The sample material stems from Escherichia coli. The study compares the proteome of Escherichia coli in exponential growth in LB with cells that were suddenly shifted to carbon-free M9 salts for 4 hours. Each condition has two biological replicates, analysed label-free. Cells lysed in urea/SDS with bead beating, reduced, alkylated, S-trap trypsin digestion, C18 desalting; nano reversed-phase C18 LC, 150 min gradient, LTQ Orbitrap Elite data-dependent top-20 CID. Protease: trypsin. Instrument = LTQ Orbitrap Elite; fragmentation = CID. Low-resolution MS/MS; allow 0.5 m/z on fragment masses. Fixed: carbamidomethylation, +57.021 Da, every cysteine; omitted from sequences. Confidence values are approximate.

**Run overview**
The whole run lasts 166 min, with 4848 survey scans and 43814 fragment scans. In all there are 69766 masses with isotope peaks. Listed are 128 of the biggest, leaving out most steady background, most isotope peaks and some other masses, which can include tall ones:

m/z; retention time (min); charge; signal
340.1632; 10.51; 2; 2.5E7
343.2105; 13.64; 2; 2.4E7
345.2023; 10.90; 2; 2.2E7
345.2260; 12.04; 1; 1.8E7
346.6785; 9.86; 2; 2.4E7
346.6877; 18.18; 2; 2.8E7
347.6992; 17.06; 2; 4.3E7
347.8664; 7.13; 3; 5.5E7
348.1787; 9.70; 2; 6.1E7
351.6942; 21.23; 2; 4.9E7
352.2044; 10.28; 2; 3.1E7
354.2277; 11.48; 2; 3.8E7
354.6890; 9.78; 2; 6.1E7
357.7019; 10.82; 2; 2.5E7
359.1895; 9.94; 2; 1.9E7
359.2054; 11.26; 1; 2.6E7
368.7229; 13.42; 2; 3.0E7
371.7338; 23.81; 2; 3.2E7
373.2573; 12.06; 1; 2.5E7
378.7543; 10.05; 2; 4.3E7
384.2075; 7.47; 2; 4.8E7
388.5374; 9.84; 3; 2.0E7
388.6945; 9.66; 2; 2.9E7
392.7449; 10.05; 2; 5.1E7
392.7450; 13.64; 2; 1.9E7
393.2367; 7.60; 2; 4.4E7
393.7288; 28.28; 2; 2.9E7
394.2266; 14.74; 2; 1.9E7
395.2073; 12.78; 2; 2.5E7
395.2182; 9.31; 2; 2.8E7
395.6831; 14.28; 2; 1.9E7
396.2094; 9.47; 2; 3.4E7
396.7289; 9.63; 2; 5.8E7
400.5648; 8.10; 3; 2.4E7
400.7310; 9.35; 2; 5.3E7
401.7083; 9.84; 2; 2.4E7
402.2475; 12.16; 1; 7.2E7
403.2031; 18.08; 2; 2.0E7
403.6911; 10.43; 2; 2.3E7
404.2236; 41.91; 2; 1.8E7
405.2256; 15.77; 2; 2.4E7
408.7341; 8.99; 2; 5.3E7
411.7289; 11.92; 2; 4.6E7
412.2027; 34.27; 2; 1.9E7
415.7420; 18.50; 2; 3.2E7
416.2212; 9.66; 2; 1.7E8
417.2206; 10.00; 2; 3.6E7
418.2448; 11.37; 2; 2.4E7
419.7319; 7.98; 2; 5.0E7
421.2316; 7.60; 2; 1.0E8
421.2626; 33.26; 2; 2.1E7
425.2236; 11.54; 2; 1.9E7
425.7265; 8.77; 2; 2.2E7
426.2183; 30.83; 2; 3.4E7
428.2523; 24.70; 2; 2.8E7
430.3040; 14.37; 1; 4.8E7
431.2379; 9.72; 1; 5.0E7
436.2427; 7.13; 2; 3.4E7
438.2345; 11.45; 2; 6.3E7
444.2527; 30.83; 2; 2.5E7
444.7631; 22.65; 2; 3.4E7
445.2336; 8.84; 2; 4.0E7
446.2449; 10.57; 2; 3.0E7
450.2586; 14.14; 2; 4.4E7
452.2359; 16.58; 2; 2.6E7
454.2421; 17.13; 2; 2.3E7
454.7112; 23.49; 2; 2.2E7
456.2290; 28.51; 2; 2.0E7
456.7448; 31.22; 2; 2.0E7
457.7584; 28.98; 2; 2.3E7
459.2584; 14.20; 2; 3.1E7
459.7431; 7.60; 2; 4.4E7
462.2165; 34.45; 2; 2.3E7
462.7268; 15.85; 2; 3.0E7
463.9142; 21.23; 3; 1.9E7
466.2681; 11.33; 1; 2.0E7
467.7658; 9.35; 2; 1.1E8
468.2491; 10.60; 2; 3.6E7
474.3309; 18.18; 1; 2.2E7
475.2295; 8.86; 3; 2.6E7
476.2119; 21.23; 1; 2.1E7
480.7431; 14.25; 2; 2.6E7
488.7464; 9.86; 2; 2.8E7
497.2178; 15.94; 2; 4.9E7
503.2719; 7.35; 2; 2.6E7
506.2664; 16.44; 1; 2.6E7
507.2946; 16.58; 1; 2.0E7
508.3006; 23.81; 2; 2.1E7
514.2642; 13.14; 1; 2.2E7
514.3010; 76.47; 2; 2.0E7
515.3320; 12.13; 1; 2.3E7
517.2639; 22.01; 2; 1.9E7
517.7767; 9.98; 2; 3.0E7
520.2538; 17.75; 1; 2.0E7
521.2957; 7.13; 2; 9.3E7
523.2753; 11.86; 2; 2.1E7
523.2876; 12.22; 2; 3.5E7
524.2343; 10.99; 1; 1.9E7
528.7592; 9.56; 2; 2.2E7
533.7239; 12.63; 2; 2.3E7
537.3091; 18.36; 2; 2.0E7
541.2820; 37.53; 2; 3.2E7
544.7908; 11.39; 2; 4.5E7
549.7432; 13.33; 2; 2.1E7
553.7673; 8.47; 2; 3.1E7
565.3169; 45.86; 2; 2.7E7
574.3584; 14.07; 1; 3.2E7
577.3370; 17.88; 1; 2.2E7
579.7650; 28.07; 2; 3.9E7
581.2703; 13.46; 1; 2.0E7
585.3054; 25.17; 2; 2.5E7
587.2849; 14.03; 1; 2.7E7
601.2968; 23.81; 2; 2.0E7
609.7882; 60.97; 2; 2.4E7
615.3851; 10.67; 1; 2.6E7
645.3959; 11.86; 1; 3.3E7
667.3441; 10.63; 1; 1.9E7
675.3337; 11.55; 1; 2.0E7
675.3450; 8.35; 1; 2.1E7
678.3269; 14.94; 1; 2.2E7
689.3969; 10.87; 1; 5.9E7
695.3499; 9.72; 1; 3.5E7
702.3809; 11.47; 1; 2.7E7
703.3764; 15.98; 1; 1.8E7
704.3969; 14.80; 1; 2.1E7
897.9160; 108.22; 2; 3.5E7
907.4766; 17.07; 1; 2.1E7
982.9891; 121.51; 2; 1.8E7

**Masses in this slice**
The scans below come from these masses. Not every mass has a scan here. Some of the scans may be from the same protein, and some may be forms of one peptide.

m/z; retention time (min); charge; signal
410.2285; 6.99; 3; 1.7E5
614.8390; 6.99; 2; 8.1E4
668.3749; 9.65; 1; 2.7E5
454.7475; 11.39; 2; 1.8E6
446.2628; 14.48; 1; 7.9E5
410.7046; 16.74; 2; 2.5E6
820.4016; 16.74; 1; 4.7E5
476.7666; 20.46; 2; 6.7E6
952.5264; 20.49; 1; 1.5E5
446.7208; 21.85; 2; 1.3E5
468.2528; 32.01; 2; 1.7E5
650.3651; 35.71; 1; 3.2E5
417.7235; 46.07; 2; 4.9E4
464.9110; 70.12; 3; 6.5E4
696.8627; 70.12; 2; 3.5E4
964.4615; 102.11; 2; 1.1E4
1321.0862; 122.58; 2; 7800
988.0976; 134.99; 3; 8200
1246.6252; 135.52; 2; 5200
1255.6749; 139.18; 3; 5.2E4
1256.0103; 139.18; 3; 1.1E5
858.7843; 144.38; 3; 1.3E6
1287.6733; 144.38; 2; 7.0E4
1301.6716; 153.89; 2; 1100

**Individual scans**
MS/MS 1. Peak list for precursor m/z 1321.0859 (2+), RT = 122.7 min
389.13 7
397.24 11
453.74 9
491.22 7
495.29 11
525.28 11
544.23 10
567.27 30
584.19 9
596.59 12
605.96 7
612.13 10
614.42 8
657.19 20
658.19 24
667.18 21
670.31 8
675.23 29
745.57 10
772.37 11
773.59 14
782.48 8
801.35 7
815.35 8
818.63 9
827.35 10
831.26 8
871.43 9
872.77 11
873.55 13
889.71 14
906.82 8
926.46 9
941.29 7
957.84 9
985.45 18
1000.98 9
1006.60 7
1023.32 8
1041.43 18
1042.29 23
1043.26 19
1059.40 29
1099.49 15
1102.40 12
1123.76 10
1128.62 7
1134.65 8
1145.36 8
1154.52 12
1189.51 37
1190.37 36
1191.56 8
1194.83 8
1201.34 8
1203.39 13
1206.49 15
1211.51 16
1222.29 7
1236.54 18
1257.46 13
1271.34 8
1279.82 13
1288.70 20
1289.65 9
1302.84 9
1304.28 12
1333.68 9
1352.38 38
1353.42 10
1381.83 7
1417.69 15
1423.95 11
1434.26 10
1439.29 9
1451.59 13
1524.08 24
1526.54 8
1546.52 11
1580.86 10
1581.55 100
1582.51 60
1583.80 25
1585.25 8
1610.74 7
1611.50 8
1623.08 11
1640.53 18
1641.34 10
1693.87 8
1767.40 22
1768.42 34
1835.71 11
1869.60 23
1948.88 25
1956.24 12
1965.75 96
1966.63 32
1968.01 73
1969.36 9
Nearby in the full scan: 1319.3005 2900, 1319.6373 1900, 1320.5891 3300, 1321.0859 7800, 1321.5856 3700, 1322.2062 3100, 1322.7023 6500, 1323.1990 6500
Candidates, best first:
1. DANTCLPTWGTAYGMQNYAQYSK as its M+1 isotope (99%)
From: Probable bifunctional chitinase/lysozyme (chiA, P13656)
Fragment annotation: [(397.24, "y3"), (525.28, "y4"), (657.19, "b6-18"), (658.19, "b6-17"), (675.23, "b6"), (772.37, "b7"), (1041.43, "b9-18"), (1042.29, "b9-17"), (1043.26, "b9-17 iso1"), (1059.40, "b9"), (1099.49, "b10-17"), (1189.51, "y10"), (1271.34, "b12-17"), (1352.38, "y11"), (1353.42, "y11 iso1"), (1451.59, "b13"), (1581.55, "y14"), (1582.51, "y14 iso1"), (1965.75, "y17"), (1966.63, "y17 iso1")]

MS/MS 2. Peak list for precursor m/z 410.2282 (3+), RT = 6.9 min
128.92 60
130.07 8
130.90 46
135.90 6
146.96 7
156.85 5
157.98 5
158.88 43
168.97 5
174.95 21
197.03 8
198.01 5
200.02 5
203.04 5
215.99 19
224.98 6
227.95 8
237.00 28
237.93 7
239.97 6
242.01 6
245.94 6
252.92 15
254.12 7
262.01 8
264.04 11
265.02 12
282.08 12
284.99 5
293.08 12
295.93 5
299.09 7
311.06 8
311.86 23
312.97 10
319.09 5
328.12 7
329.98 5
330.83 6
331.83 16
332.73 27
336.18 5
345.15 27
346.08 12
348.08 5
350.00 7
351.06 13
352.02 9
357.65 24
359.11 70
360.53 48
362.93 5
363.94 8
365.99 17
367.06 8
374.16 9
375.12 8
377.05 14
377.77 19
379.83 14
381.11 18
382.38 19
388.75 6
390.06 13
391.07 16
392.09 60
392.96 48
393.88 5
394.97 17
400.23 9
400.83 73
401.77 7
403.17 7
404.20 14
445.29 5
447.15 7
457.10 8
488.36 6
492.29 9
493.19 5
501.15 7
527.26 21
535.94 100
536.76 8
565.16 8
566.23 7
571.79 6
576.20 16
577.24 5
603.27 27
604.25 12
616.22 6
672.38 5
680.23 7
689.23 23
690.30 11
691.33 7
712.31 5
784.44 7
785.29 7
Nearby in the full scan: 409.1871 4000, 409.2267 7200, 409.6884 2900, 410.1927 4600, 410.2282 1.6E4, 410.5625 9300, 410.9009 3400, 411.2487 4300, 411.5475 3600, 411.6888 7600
Candidates, best first:
1. SASAKPAEKPSR (99%)
From: ATP-dependent RNA helicase RhlE (rhlE, P25888)
Fragment annotation: [(130.90, "a2"), (158.88, "b2"), (174.95, "y1"), (245.94, "b3"), (262.01, "y2"), (357.65, "y10^3+"), (359.11, "y3"), (404.20, "precursor-18^3+"), (457.10, "y8^2+"), (492.29, "y9^2+"), (535.94, "y10^2+"), (616.22, "y5"), (784.44, "y7")]

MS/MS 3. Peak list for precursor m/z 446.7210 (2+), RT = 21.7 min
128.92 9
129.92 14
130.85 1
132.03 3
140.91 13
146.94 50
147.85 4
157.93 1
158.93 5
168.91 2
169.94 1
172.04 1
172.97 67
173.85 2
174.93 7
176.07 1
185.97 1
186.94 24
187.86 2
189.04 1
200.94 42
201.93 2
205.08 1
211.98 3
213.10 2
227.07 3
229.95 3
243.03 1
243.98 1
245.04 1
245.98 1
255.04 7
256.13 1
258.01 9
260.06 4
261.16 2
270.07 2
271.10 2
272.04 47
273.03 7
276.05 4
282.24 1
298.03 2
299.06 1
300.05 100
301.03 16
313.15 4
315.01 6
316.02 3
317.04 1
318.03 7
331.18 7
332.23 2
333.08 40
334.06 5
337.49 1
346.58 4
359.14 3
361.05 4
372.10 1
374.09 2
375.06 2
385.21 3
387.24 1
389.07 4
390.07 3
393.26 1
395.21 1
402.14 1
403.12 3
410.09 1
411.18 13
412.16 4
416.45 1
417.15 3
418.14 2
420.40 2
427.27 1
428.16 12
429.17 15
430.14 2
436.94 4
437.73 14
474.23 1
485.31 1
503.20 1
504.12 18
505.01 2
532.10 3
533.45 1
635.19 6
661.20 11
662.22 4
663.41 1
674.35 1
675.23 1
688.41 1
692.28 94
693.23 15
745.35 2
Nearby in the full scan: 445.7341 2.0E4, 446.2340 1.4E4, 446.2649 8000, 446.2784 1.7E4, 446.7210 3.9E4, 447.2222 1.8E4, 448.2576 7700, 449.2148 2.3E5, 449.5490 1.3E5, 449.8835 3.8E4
Candidates, best first:
1. SLGMNNTR (99%)
From: D-alanyl-D-alanine endopeptidase (pbpG, P0AFI5)
Fragment annotation: [(172.97, "a2"), (174.93, "y1"), (200.94, "b2"), (229.95, "a3"), (258.01, "b3"), (276.05, "y2"), (389.07, "b4"), (437.73, "precursor-18^2+"), (504.12, "y4"), (505.01, "y4 iso1"), (635.19, "y5"), (692.28, "y6"), (693.23, "y6 iso1")]

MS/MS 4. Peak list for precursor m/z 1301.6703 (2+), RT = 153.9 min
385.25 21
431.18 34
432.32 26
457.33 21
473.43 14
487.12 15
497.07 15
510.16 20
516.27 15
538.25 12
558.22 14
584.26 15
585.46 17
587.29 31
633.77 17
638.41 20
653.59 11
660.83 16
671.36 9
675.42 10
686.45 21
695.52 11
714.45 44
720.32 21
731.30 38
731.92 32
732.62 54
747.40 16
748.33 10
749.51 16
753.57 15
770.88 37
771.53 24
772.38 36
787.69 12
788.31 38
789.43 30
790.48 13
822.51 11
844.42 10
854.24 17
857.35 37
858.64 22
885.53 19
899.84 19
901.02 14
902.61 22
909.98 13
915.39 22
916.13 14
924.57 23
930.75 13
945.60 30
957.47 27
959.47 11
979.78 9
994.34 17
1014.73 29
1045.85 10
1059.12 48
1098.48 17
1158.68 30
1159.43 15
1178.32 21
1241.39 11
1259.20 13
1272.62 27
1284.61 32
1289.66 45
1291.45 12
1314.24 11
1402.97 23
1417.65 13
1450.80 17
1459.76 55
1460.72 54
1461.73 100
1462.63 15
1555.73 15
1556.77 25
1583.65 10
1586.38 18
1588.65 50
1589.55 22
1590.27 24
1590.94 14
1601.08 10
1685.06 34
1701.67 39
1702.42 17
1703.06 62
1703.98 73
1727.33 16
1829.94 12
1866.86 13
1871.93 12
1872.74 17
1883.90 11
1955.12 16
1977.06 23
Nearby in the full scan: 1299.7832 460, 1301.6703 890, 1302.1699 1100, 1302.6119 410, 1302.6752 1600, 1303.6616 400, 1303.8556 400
Candidates, best first:
1. [Formyl]-VINDNFGIIEGLMTTVHATTATQK (35%)
2. something unlisted (65%)
From: Glyceraldehyde-3-phosphate dehydrogenase A (gapA, P0A9B4), if the peptide is right
Fragment annotation: [(584.26, "b5"), (720.32, "y7"), (731.30, "b6"), (788.31, "b7"), (857.35, "y8"), (1014.73, "b9"), (1158.68, "y11"), (1272.62, "y12-17"), (1289.66, "y12"), (1459.76, "y14"), (1460.72, "y14 iso1"), (1588.65, "y15"), (1589.55, "y15 iso1"), (1701.67, "y16"), (1871.93, "y18"), (1872.74, "y18 iso1")]

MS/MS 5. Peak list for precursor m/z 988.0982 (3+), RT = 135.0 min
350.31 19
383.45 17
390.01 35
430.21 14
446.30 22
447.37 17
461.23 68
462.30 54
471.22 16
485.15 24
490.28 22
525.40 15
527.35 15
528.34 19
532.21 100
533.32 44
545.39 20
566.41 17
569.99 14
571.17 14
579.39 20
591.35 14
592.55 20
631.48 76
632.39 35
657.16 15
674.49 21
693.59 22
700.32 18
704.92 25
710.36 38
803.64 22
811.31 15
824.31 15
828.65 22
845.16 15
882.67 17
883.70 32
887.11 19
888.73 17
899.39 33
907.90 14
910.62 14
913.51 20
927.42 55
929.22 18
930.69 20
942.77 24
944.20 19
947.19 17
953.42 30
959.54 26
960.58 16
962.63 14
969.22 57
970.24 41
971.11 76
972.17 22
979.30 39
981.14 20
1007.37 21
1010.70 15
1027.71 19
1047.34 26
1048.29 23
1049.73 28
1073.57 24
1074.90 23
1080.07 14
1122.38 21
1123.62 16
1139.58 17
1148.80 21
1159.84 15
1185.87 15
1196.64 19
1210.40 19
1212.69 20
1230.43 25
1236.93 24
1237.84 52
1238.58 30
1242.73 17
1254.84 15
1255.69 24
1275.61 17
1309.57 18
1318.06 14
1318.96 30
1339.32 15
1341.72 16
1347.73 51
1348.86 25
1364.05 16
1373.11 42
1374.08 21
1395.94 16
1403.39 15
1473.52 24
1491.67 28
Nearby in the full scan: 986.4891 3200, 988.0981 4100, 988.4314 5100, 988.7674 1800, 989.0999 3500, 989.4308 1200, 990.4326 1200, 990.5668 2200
Candidates, best first: no confident match

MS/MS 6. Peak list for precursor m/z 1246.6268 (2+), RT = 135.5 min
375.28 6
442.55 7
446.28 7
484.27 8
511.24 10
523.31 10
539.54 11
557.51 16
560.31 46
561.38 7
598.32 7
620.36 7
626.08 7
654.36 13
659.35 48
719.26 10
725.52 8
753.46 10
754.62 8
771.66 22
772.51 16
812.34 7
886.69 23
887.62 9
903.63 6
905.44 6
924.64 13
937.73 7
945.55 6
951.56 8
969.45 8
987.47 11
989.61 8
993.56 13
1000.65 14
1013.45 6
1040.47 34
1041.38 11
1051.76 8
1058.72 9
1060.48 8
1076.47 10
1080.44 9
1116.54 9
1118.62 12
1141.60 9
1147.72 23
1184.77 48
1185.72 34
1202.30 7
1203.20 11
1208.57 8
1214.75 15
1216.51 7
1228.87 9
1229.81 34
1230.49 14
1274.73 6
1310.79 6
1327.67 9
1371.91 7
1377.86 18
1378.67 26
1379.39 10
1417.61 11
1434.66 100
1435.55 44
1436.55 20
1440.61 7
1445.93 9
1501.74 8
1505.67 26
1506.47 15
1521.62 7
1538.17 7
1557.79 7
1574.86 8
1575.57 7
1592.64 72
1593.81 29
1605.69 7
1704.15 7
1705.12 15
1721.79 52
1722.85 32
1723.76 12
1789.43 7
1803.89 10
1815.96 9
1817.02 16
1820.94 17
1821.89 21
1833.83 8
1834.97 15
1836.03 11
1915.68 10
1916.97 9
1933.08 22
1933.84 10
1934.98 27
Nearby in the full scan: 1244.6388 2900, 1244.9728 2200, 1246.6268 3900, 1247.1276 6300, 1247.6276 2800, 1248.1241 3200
Candidates, best first:
1. VDTGSVLVESAGETM[Oxidation]NNIVNAVTR (99%)
From: Methyl-accepting chemotaxis protein II (tar, P07017)
Fragment annotation: [(375.28, "y3"), (446.28, "y4"), (560.31, "y5"), (561.38, "y5 iso1"), (654.36, "b7-18"), (659.35, "y6"), (753.46, "b8-18 or y14^2+"), (771.66, "b8"), (886.69, "y8"), (887.62, "y8 iso1"), (969.45, "b10-18"), (987.47, "b10"), (1000.65, "y9"), (1040.47, "b11-18"), (1041.38, "b11-18 iso1"), (1058.72, "b11"), (1060.48, "y20^2+"), (1147.72, "y10"), (1327.67, "b14-18"), (1377.86, "y12"), (1417.61, "y13-17"), (1434.66, "y13"), (1435.55, "y13 iso1"), (1505.67, "y14"), (1574.86, "y15-18"), (1592.64, "y15"), (1593.81, "y15 iso1"), (1721.79, "y16"), (1722.85, "y16 iso1"), (1803.89, "y17-17"), (1815.96, "b18-18"), (1820.94, "y17"), (1821.89, "y17 iso1"), (1833.83, "b18"), (1916.97, "y18-17"), (1933.08, "b19")]

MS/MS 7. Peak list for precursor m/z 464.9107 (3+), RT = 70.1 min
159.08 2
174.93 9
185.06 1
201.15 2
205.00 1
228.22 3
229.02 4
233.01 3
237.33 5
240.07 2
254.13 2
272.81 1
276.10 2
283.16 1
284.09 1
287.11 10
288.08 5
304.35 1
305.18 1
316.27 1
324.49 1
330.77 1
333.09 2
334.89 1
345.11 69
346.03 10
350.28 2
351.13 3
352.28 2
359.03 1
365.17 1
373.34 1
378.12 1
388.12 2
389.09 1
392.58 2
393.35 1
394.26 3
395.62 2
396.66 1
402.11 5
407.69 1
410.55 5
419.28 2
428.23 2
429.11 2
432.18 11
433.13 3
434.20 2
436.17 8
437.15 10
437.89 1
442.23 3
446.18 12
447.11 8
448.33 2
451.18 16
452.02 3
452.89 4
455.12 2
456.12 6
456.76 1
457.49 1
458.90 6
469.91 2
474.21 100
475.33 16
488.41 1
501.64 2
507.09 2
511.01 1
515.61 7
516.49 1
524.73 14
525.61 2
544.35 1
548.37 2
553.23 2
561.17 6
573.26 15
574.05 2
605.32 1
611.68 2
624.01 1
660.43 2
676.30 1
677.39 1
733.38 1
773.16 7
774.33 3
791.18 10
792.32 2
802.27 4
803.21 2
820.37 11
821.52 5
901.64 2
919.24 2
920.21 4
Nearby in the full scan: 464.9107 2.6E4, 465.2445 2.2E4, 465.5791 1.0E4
Candidates, best first:
1. TFPARSCVEVAR (98%)
From: 2-iminobutanoate/2-iminopropanoate deaminase (ridA, P0AF93)
Fragment annotation: [(174.93, "y1"), (229.02, "y2-17"), (287.11, "b5^2+ or y5^2+"), (345.11, "y3"), (451.18, "b8-18^2+"), (456.12, "y4-18"), (474.21, "y4"), (475.33, "y4 iso1"), (524.73, "b9^2+ or y9^2+"), (573.26, "y5 or b5"), (660.43, "b6"), (820.37, "y7 or b7")]

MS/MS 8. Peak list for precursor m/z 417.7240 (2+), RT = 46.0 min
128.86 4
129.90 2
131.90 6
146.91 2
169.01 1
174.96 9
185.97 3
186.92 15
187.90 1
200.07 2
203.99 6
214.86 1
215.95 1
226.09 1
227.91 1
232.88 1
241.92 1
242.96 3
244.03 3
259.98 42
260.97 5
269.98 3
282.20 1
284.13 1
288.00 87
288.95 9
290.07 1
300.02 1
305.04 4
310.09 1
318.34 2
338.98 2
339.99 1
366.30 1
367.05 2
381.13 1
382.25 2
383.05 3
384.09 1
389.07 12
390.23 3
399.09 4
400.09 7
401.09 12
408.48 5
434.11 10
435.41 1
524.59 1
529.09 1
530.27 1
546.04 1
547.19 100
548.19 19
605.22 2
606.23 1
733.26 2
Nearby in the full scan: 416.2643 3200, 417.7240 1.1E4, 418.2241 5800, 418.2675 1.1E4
Candidates, best first:
1. TWIETGK (99%)
From: D-alanyl-D-alanine endopeptidase (pbpG, P0AFI5)
Fragment annotation: [(185.97, "y2-18"), (186.92, "y2-17"), (203.99, "y2"), (259.98, "a2"), (269.98, "b2-18"), (288.00, "b2"), (305.04, "y3"), (367.05, "y6^2+"), (383.05, "b3-18"), (401.09, "b3"), (434.11, "y4"), (547.19, "y5"), (548.19, "y5 iso1")]

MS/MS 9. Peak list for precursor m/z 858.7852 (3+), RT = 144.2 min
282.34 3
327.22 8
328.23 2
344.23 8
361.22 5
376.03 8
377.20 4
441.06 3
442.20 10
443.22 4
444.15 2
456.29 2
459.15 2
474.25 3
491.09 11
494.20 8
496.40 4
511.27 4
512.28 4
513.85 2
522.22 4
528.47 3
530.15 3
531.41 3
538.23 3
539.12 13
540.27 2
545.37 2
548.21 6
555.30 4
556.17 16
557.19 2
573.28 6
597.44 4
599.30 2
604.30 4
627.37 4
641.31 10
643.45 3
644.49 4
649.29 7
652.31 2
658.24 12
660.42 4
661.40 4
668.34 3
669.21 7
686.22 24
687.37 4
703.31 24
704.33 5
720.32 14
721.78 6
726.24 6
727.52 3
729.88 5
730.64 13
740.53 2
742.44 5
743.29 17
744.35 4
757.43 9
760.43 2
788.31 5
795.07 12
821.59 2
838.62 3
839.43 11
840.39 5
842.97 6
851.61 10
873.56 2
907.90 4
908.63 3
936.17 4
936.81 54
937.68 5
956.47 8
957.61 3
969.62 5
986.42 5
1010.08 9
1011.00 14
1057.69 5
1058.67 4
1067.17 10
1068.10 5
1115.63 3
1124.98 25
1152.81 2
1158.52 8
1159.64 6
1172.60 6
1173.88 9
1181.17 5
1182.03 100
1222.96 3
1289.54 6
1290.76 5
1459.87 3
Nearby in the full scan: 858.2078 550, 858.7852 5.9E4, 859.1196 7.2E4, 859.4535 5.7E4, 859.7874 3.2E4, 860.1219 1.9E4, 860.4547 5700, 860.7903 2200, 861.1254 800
Candidates, best first:
1. VINDNFGIIEGLMTTVHATTATQK (99%)
From: Glyceraldehyde-3-phosphate dehydrogenase A (gapA, P0A9B4)
Fragment annotation: [(327.22, "b3"), (376.03, "y3"), (442.20, "b4"), (443.22, "b4 iso1"), (538.23, "b5-18"), (539.12, "b5-17"), (540.27, "b5-17 iso1"), (548.21, "y5"), (556.17, "b5"), (557.19, "b5 iso1"), (649.29, "y6"), (686.22, "b6-17"), (687.37, "b6-17 iso1"), (703.31, "b6"), (704.33, "b6 iso1"), (720.32, "y7"), (730.64, "y14^2+"), (743.29, "b7-17"), (744.35, "b7-17 iso1"), (760.43, "b7"), (795.07, "y15^2+"), (839.43, "y8-18"), (851.61, "y16^2+"), (907.90, "y17^2+"), (936.81, "y18^2+"), (956.47, "y9"), (957.61, "y9 iso1"), (986.42, "b9"), (1010.08, "y19^2+"), (1067.17, "y20^2+"), (1124.98, "y21^2+"), (1158.52, "y11"), (1159.64, "y11 iso1"), (1182.03, "y22^2+"), (1289.54, "y12")]

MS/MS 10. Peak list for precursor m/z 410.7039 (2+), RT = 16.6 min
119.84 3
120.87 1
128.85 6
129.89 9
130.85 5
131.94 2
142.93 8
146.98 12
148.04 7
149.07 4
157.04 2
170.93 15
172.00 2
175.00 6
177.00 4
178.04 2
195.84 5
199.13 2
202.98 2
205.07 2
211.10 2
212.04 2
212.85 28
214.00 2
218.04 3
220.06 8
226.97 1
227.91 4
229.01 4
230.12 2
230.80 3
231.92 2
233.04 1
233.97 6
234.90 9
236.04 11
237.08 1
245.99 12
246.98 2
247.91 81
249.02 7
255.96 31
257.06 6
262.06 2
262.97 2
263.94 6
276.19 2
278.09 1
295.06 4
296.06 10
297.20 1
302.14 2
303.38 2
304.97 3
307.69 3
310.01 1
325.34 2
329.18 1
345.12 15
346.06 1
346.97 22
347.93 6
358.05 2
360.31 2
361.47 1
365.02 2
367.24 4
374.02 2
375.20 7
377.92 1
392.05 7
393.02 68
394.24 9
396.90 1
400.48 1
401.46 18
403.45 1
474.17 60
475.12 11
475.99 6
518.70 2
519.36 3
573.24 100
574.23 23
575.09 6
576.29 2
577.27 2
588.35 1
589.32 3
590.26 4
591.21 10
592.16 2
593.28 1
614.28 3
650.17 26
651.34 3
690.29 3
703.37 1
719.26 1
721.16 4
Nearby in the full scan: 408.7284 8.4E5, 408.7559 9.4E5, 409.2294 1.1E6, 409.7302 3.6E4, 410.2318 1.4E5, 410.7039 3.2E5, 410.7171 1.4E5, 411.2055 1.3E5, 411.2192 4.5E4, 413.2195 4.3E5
Relative to scan 7, the neutral mass is about 572.32 Da lighter. Recurring here: that scan's y1, y3 and y4.
Candidates, best first:
1. SCVEVAR (99%)
From: 2-iminobutanoate/2-iminopropanoate deaminase (ridA, P0AF93)
Fragment annotation: [(175.00, "y1"), (220.06, "a2"), (245.99, "y2"), (247.91, "b2"), (345.12, "y3"), (346.97, "b3"), (401.46, "precursor-18^2+"), (474.17, "y4"), (475.12, "y4 iso1"), (573.24, "y5"), (574.23, "y5 iso1")]

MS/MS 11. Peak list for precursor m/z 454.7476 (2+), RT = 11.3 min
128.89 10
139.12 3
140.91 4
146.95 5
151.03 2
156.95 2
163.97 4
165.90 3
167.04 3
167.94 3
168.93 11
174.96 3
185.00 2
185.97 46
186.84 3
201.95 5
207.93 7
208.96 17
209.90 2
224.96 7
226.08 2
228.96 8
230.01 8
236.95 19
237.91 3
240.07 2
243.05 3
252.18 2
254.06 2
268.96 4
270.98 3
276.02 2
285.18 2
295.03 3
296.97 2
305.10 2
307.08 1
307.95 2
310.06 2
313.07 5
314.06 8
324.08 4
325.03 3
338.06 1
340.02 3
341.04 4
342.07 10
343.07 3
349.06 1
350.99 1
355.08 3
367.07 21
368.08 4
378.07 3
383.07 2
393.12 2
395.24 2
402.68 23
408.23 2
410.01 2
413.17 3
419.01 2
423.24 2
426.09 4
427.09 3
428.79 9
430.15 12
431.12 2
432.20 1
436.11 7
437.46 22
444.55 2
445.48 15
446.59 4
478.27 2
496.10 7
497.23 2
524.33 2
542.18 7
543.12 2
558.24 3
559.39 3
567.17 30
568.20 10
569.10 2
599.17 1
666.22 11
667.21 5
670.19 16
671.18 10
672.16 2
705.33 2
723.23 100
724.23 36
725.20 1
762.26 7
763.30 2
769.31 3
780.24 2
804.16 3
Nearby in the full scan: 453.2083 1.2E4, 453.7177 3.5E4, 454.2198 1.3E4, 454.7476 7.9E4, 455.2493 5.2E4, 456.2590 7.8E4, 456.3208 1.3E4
Candidates, best first:
1. GKGVAEGYK (99%)
From: Phenylalanine--tRNA ligase beta subunit (pheT, P07395)
Fragment annotation: [(128.89, "y1-18"), (146.95, "y1"), (167.94, "b2-18"), (168.93, "b2-17"), (185.97, "b2"), (224.96, "b3-18"), (243.05, "b3"), (310.06, "y2"), (324.08, "b4-18"), (342.07, "b4"), (367.07, "y3"), (368.08, "y3 iso1"), (413.17, "b5"), (445.48, "precursor-18^2+"), (496.10, "y4"), (497.23, "y4 iso1"), (542.18, "b6"), (543.12, "b6 iso1"), (567.17, "y5"), (568.20, "y5 iso1"), (666.22, "y6"), (667.21, "y6 iso1"), (723.23, "y7"), (724.23, "y7 iso1"), (762.26, "b8"), (763.30, "b8 iso1")]

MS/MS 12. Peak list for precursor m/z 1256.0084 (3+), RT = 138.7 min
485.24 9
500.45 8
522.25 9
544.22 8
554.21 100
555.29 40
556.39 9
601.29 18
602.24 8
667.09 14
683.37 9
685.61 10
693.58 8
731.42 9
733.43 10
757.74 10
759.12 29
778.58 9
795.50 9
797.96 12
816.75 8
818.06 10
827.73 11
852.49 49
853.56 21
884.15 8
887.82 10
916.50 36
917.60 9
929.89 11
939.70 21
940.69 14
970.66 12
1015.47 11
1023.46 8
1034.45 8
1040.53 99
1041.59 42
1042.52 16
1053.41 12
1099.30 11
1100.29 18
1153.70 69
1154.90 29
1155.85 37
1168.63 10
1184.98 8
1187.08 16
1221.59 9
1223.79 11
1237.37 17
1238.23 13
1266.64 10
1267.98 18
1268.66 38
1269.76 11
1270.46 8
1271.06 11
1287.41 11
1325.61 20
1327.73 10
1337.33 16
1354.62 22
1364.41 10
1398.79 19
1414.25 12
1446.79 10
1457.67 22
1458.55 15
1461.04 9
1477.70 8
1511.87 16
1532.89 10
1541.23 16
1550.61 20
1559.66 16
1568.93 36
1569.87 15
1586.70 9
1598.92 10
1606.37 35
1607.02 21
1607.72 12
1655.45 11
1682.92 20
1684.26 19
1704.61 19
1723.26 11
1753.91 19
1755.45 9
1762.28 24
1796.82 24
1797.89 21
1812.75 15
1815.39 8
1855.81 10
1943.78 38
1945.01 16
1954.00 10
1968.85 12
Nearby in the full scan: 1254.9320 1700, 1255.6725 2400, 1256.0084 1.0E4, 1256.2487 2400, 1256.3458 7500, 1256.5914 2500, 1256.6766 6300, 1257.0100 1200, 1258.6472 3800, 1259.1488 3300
Candidates, best first:
1. SKTIATENAPAAIGPYVQGVDLGN[Deamidated]MIITSGQIPVNPK (60%)
2. SKTIATENAPAAIGPYVQGVDLGNMIITSGQIPVNPK as its M+1 isotope (10%)
3. something unlisted (30%)
Either deamidation, or the instrument picked a heavier isotope.
From: 2-iminobutanoate/2-iminopropanoate deaminase (ridA, P0AF93), if the peptide is right
Fragment annotation (top candidate): [(554.21, "y5"), (555.29, "y5 iso1"), (731.42, "b7"), (795.50, "y7"), (852.49, "y8"), (853.56, "y8 iso1"), (916.50, "b9"), (917.60, "b9 iso1"), (1040.53, "y10"), (1099.30, "b22^2+"), (1153.70, "y11"), (1184.98, "b24^2+"), (1266.64, "y12"), (1268.66, "b13"), (1269.76, "b13 iso1"), (1325.61, "b14"), (1414.25, "b28^2+"), (1457.67, "b29^2+"), (1550.61, "b31^2+"), (1569.87, "y15"), (1607.02, "b32^2+"), (1655.45, "b33^2+"), (1682.92, "y16"), (1954.00, "y19")]

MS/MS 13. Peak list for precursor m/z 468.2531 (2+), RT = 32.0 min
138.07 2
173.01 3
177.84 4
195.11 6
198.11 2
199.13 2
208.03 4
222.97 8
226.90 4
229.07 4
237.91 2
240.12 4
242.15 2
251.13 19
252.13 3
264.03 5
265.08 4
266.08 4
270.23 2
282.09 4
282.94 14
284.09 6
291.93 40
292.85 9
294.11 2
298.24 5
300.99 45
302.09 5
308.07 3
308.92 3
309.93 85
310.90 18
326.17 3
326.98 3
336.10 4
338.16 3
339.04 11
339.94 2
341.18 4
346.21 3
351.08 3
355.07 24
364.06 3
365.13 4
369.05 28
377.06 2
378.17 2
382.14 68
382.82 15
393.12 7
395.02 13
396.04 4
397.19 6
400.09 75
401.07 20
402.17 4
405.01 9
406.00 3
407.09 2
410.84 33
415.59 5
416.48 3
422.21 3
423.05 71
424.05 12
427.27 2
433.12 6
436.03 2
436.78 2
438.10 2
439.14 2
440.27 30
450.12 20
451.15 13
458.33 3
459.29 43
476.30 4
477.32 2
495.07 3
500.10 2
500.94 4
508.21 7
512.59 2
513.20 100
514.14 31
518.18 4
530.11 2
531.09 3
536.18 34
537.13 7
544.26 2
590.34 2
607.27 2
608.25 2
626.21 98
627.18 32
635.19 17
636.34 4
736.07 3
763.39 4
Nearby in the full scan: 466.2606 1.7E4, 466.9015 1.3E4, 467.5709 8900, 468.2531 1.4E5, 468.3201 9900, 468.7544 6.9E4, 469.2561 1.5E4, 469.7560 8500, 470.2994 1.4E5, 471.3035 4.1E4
Candidates, best first:
1. DGHLIVN[Ammonia-loss]GK (75%)
2. something unlisted (25%)
From: Glyceraldehyde-3-phosphate dehydrogenase A (gapA, P0A9B4), if the peptide is right
Fragment annotation: [(173.01, "b2"), (282.94, "y3-18"), (291.93, "b3-18"), (300.99, "y3"), (309.93, "b3"), (382.14, "y7^2+"), (395.02, "a4 or b8^2+"), (400.09, "y4"), (401.07, "y4 iso1"), (405.01, "b4-18"), (406.00, "b4-18 iso1"), (410.84, "y8^2+"), (423.05, "b4"), (424.05, "b4 iso1"), (459.29, "precursor-18^2+"), (513.20, "y5"), (514.14, "y5 iso1"), (518.18, "b5-18"), (536.18, "b5"), (537.13, "b5 iso1"), (626.21, "y6"), (627.18, "y6 iso1"), (635.19, "b6"), (636.34, "b6 iso1"), (763.39, "y7")]

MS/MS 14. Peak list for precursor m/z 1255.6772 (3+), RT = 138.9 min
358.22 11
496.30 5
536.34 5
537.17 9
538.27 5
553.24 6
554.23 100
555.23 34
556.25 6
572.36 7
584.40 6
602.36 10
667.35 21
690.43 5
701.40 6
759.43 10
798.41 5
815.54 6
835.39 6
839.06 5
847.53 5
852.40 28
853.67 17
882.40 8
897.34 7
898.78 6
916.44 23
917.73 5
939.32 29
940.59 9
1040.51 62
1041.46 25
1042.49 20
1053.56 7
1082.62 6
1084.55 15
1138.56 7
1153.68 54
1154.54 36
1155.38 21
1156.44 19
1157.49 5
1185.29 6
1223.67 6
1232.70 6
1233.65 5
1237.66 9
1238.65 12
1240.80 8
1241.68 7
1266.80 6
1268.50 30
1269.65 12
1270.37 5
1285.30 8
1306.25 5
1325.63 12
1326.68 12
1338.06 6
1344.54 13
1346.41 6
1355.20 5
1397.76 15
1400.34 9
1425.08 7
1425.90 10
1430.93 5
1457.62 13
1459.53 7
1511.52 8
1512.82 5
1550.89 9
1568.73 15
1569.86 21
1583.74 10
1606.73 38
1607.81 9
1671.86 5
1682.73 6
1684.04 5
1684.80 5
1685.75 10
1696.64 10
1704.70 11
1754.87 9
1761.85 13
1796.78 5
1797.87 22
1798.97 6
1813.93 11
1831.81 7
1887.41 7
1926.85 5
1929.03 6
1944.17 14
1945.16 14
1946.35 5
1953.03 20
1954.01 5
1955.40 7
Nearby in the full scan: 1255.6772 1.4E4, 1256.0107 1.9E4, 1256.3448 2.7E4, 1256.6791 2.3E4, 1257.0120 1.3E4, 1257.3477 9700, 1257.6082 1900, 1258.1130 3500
Candidates, best first:
1. SKTIATENAPAAIGPYVQGVDLGNMIITSGQIPVNPK (99%)
From: 2-iminobutanoate/2-iminopropanoate deaminase (ridA, P0AF93)
Fragment annotation: [(358.22, "y3"), (536.34, "y5-18"), (537.17, "y5-17"), (554.23, "y5"), (555.23, "y5 iso1"), (602.36, "b6"), (667.35, "y6"), (835.39, "y8-17"), (852.40, "y8"), (916.44, "b9"), (1040.51, "y10"), (1041.46, "y10 iso1"), (1084.55, "b11"), (1138.56, "b12-17"), (1153.68, "y11"), (1154.54, "y11 iso1"), (1266.80, "y12"), (1268.50, "b13"), (1269.65, "b13 iso1"), (1325.63, "b14"), (1326.68, "b14 iso1"), (1397.76, "y13"), (1457.62, "b29^2+"), (1568.73, "y15 or b16-17"), (1606.73, "b32^2+"), (1704.70, "b34^2+"), (1761.85, "b35^2+"), (1796.78, "y17"), (1953.03, "y19"), (1954.01, "y19 iso1")]

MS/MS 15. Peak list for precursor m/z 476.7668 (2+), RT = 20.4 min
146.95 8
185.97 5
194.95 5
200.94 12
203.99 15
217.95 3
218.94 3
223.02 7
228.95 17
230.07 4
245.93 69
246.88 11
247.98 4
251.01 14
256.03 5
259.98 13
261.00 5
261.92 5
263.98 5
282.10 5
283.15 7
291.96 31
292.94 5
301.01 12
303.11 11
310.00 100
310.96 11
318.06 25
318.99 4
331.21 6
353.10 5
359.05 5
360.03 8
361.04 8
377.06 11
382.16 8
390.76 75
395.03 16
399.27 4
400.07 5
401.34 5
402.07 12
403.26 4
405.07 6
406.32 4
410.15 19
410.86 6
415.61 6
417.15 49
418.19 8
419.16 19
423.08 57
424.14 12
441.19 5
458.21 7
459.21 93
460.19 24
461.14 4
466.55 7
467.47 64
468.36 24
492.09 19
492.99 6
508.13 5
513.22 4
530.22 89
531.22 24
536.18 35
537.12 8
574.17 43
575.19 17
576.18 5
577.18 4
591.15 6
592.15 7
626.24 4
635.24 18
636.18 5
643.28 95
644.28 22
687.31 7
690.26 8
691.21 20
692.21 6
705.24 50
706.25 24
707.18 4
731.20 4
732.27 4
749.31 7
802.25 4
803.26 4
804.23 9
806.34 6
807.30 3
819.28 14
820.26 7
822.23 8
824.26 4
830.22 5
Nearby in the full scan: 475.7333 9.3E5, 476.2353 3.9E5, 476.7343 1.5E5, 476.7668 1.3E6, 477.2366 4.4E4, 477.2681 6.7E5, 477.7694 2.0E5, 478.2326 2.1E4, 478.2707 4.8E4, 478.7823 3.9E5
Candidates, best first:
1. DGHLIVNGK (99%)
From: Glyceraldehyde-3-phosphate dehydrogenase A (gapA, P0A9B4)
Fragment annotation: [(146.95, "y1"), (203.99, "y2"), (282.10, "a3"), (291.96, "b3-18"), (301.01, "y3-17"), (310.00, "b3"), (318.06, "y3"), (390.76, "y7^2+"), (400.07, "y4-17"), (405.07, "b4-18"), (417.15, "y4"), (418.19, "y4 iso1"), (419.16, "y8^2+"), (423.08, "b4"), (424.14, "b4 iso1"), (467.47, "precursor-18^2+"), (513.22, "y5-17"), (530.22, "y5"), (531.22, "y5 iso1"), (536.18, "b5"), (537.12, "b5 iso1"), (635.24, "b6"), (636.18, "b6 iso1"), (643.28, "y6"), (644.28, "y6 iso1"), (731.20, "b7-18"), (732.27, "b7-17"), (749.31, "b7"), (806.34, "b8"), (807.30, "b8 iso1")]

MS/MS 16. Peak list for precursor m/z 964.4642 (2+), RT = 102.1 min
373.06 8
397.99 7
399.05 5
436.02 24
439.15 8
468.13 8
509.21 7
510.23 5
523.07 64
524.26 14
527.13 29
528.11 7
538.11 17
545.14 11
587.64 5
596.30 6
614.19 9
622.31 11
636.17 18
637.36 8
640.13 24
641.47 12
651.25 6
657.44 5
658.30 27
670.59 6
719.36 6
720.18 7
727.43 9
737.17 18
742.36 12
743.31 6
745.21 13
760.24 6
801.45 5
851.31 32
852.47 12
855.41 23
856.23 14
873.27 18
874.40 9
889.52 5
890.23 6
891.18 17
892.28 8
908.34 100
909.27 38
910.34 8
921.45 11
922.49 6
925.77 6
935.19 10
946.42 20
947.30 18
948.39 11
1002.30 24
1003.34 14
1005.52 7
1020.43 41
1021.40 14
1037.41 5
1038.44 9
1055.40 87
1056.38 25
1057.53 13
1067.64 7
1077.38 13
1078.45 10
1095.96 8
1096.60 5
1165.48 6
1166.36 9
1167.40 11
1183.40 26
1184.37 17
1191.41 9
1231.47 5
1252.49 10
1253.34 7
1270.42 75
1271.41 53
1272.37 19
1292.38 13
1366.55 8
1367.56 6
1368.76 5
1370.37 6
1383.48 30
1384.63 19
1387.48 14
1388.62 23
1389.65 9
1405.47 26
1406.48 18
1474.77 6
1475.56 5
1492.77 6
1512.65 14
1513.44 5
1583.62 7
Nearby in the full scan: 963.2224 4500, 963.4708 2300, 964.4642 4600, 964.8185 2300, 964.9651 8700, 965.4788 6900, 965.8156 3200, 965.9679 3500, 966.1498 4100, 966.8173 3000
Candidates, best first:
1. TATAAEISQFGNTLSCEK (99%)
From: Probable bifunctional chitinase/lysozyme (chiA, P13656)
Fragment annotation: [(397.99, "b5-18"), (436.02, "y3"), (523.07, "y4"), (524.26, "y4 iso1"), (527.13, "b6-18"), (545.14, "b6"), (636.17, "y5"), (637.36, "y5 iso1"), (640.13, "b7-18"), (658.30, "b7"), (720.18, "y6-17"), (737.17, "y6"), (745.21, "b8"), (851.31, "y7"), (852.47, "y7 iso1"), (873.27, "b9"), (874.40, "b9 iso1"), (890.23, "y8-18"), (908.34, "y8"), (909.27, "y8 iso1"), (1002.30, "b10-18"), (1020.43, "b10"), (1021.40, "b10 iso1"), (1037.41, "y9-18"), (1055.40, "y9"), (1056.38, "y9 iso1"), (1077.38, "b11"), (1078.45, "b11 iso1"), (1165.48, "y10-18"), (1166.36, "y10-17"), (1183.40, "y10"), (1184.37, "y10 iso1"), (1191.41, "b12"), (1270.42, "y11"), (1271.41, "y11 iso1"), (1292.38, "b13"), (1366.55, "y12-17"), (1367.56, "y12-17 iso1"), (1383.48, "y12"), (1384.63, "y12 iso1"), (1387.48, "b14-18"), (1388.62, "b14-17"), (1389.65, "b14-17 iso1"), (1405.47, "b14"), (1406.48, "b14 iso1"), (1512.65, "y13"), (1583.62, "y14")]

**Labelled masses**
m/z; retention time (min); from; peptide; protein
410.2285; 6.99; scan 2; SASAKPAEKPSR; rhlE
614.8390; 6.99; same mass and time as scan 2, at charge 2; SASAKPAEKPSR; rhlE
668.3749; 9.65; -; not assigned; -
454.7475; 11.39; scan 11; GKGVAEGYK; pheT
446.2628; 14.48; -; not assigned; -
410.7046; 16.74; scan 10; SCVEVAR; ridA
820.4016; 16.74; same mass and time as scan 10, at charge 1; SCVEVAR; ridA
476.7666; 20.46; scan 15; DGHLIVNGK; gapA
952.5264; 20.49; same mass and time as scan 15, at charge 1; DGHLIVNGK; gapA
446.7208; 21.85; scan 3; SLGMNNTR; pbpG
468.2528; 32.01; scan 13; DGHLIVN[Ammonia-loss]GK (uncertain); gapA, if the peptide is right
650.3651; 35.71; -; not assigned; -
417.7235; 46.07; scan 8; TWIETGK; pbpG
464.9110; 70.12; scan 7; TFPARSCVEVAR; ridA
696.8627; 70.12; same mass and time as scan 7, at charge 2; TFPARSCVEVAR; ridA
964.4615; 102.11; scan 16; TATAAEISQFGNTLSCEK; chiA
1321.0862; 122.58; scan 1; DANTCLPTWGTAYGMQNYAQYSK as its M+1 isotope; chiA
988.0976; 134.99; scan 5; not assigned; -
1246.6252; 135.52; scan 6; VDTGSVLVESAGETM[Oxidation]NNIVNAVTR; tar
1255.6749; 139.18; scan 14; SKTIATENAPAAIGPYVQGVDLGNMIITSGQIPVNPK; ridA
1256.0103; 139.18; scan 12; SKTIATENAPAAIGPYVQGVDLGN[Deamidated]MIITSGQIPVNPK (uncertain); ridA, if the peptide is right
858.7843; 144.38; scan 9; VINDNFGIIEGLMTTVHATTATQK; gapA
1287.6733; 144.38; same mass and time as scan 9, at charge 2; VINDNFGIIEGLMTTVHATTATQK; gapA
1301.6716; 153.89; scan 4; [Formyl]-VINDNFGIIEGLMTTVHATTATQK (only a guess); gapA, if the peptide is right

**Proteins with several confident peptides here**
- Scans 1 and 16: 2 peptides of Probable bifunctional chitinase/lysozyme (chiA, P13656). These scans cover residues 75-92 and 624-646 of its 897 residues.
- Scans 3 and 8: 2 peptides of D-alanyl-D-alanine endopeptidase (pbpG, P0AFI5). These scans cover residues 153-160 and 275-281 of its 310 residues.
- Scans 7, 10 and 14: 3 peptides of 2-iminobutanoate/2-iminopropanoate deaminase (ridA, P0AF93). These scans cover residues 2-38 and 101-112 of its 128 residues. Scan 12 may belong here too.
- Scans 9 and 15: 2 peptides of Glyceraldehyde-3-phosphate dehydrogenase A (gapA, P0A9B4). These scans cover residues 62-70 and 161-184 of its 331 residues. Scans 4 and 13 may belong here too.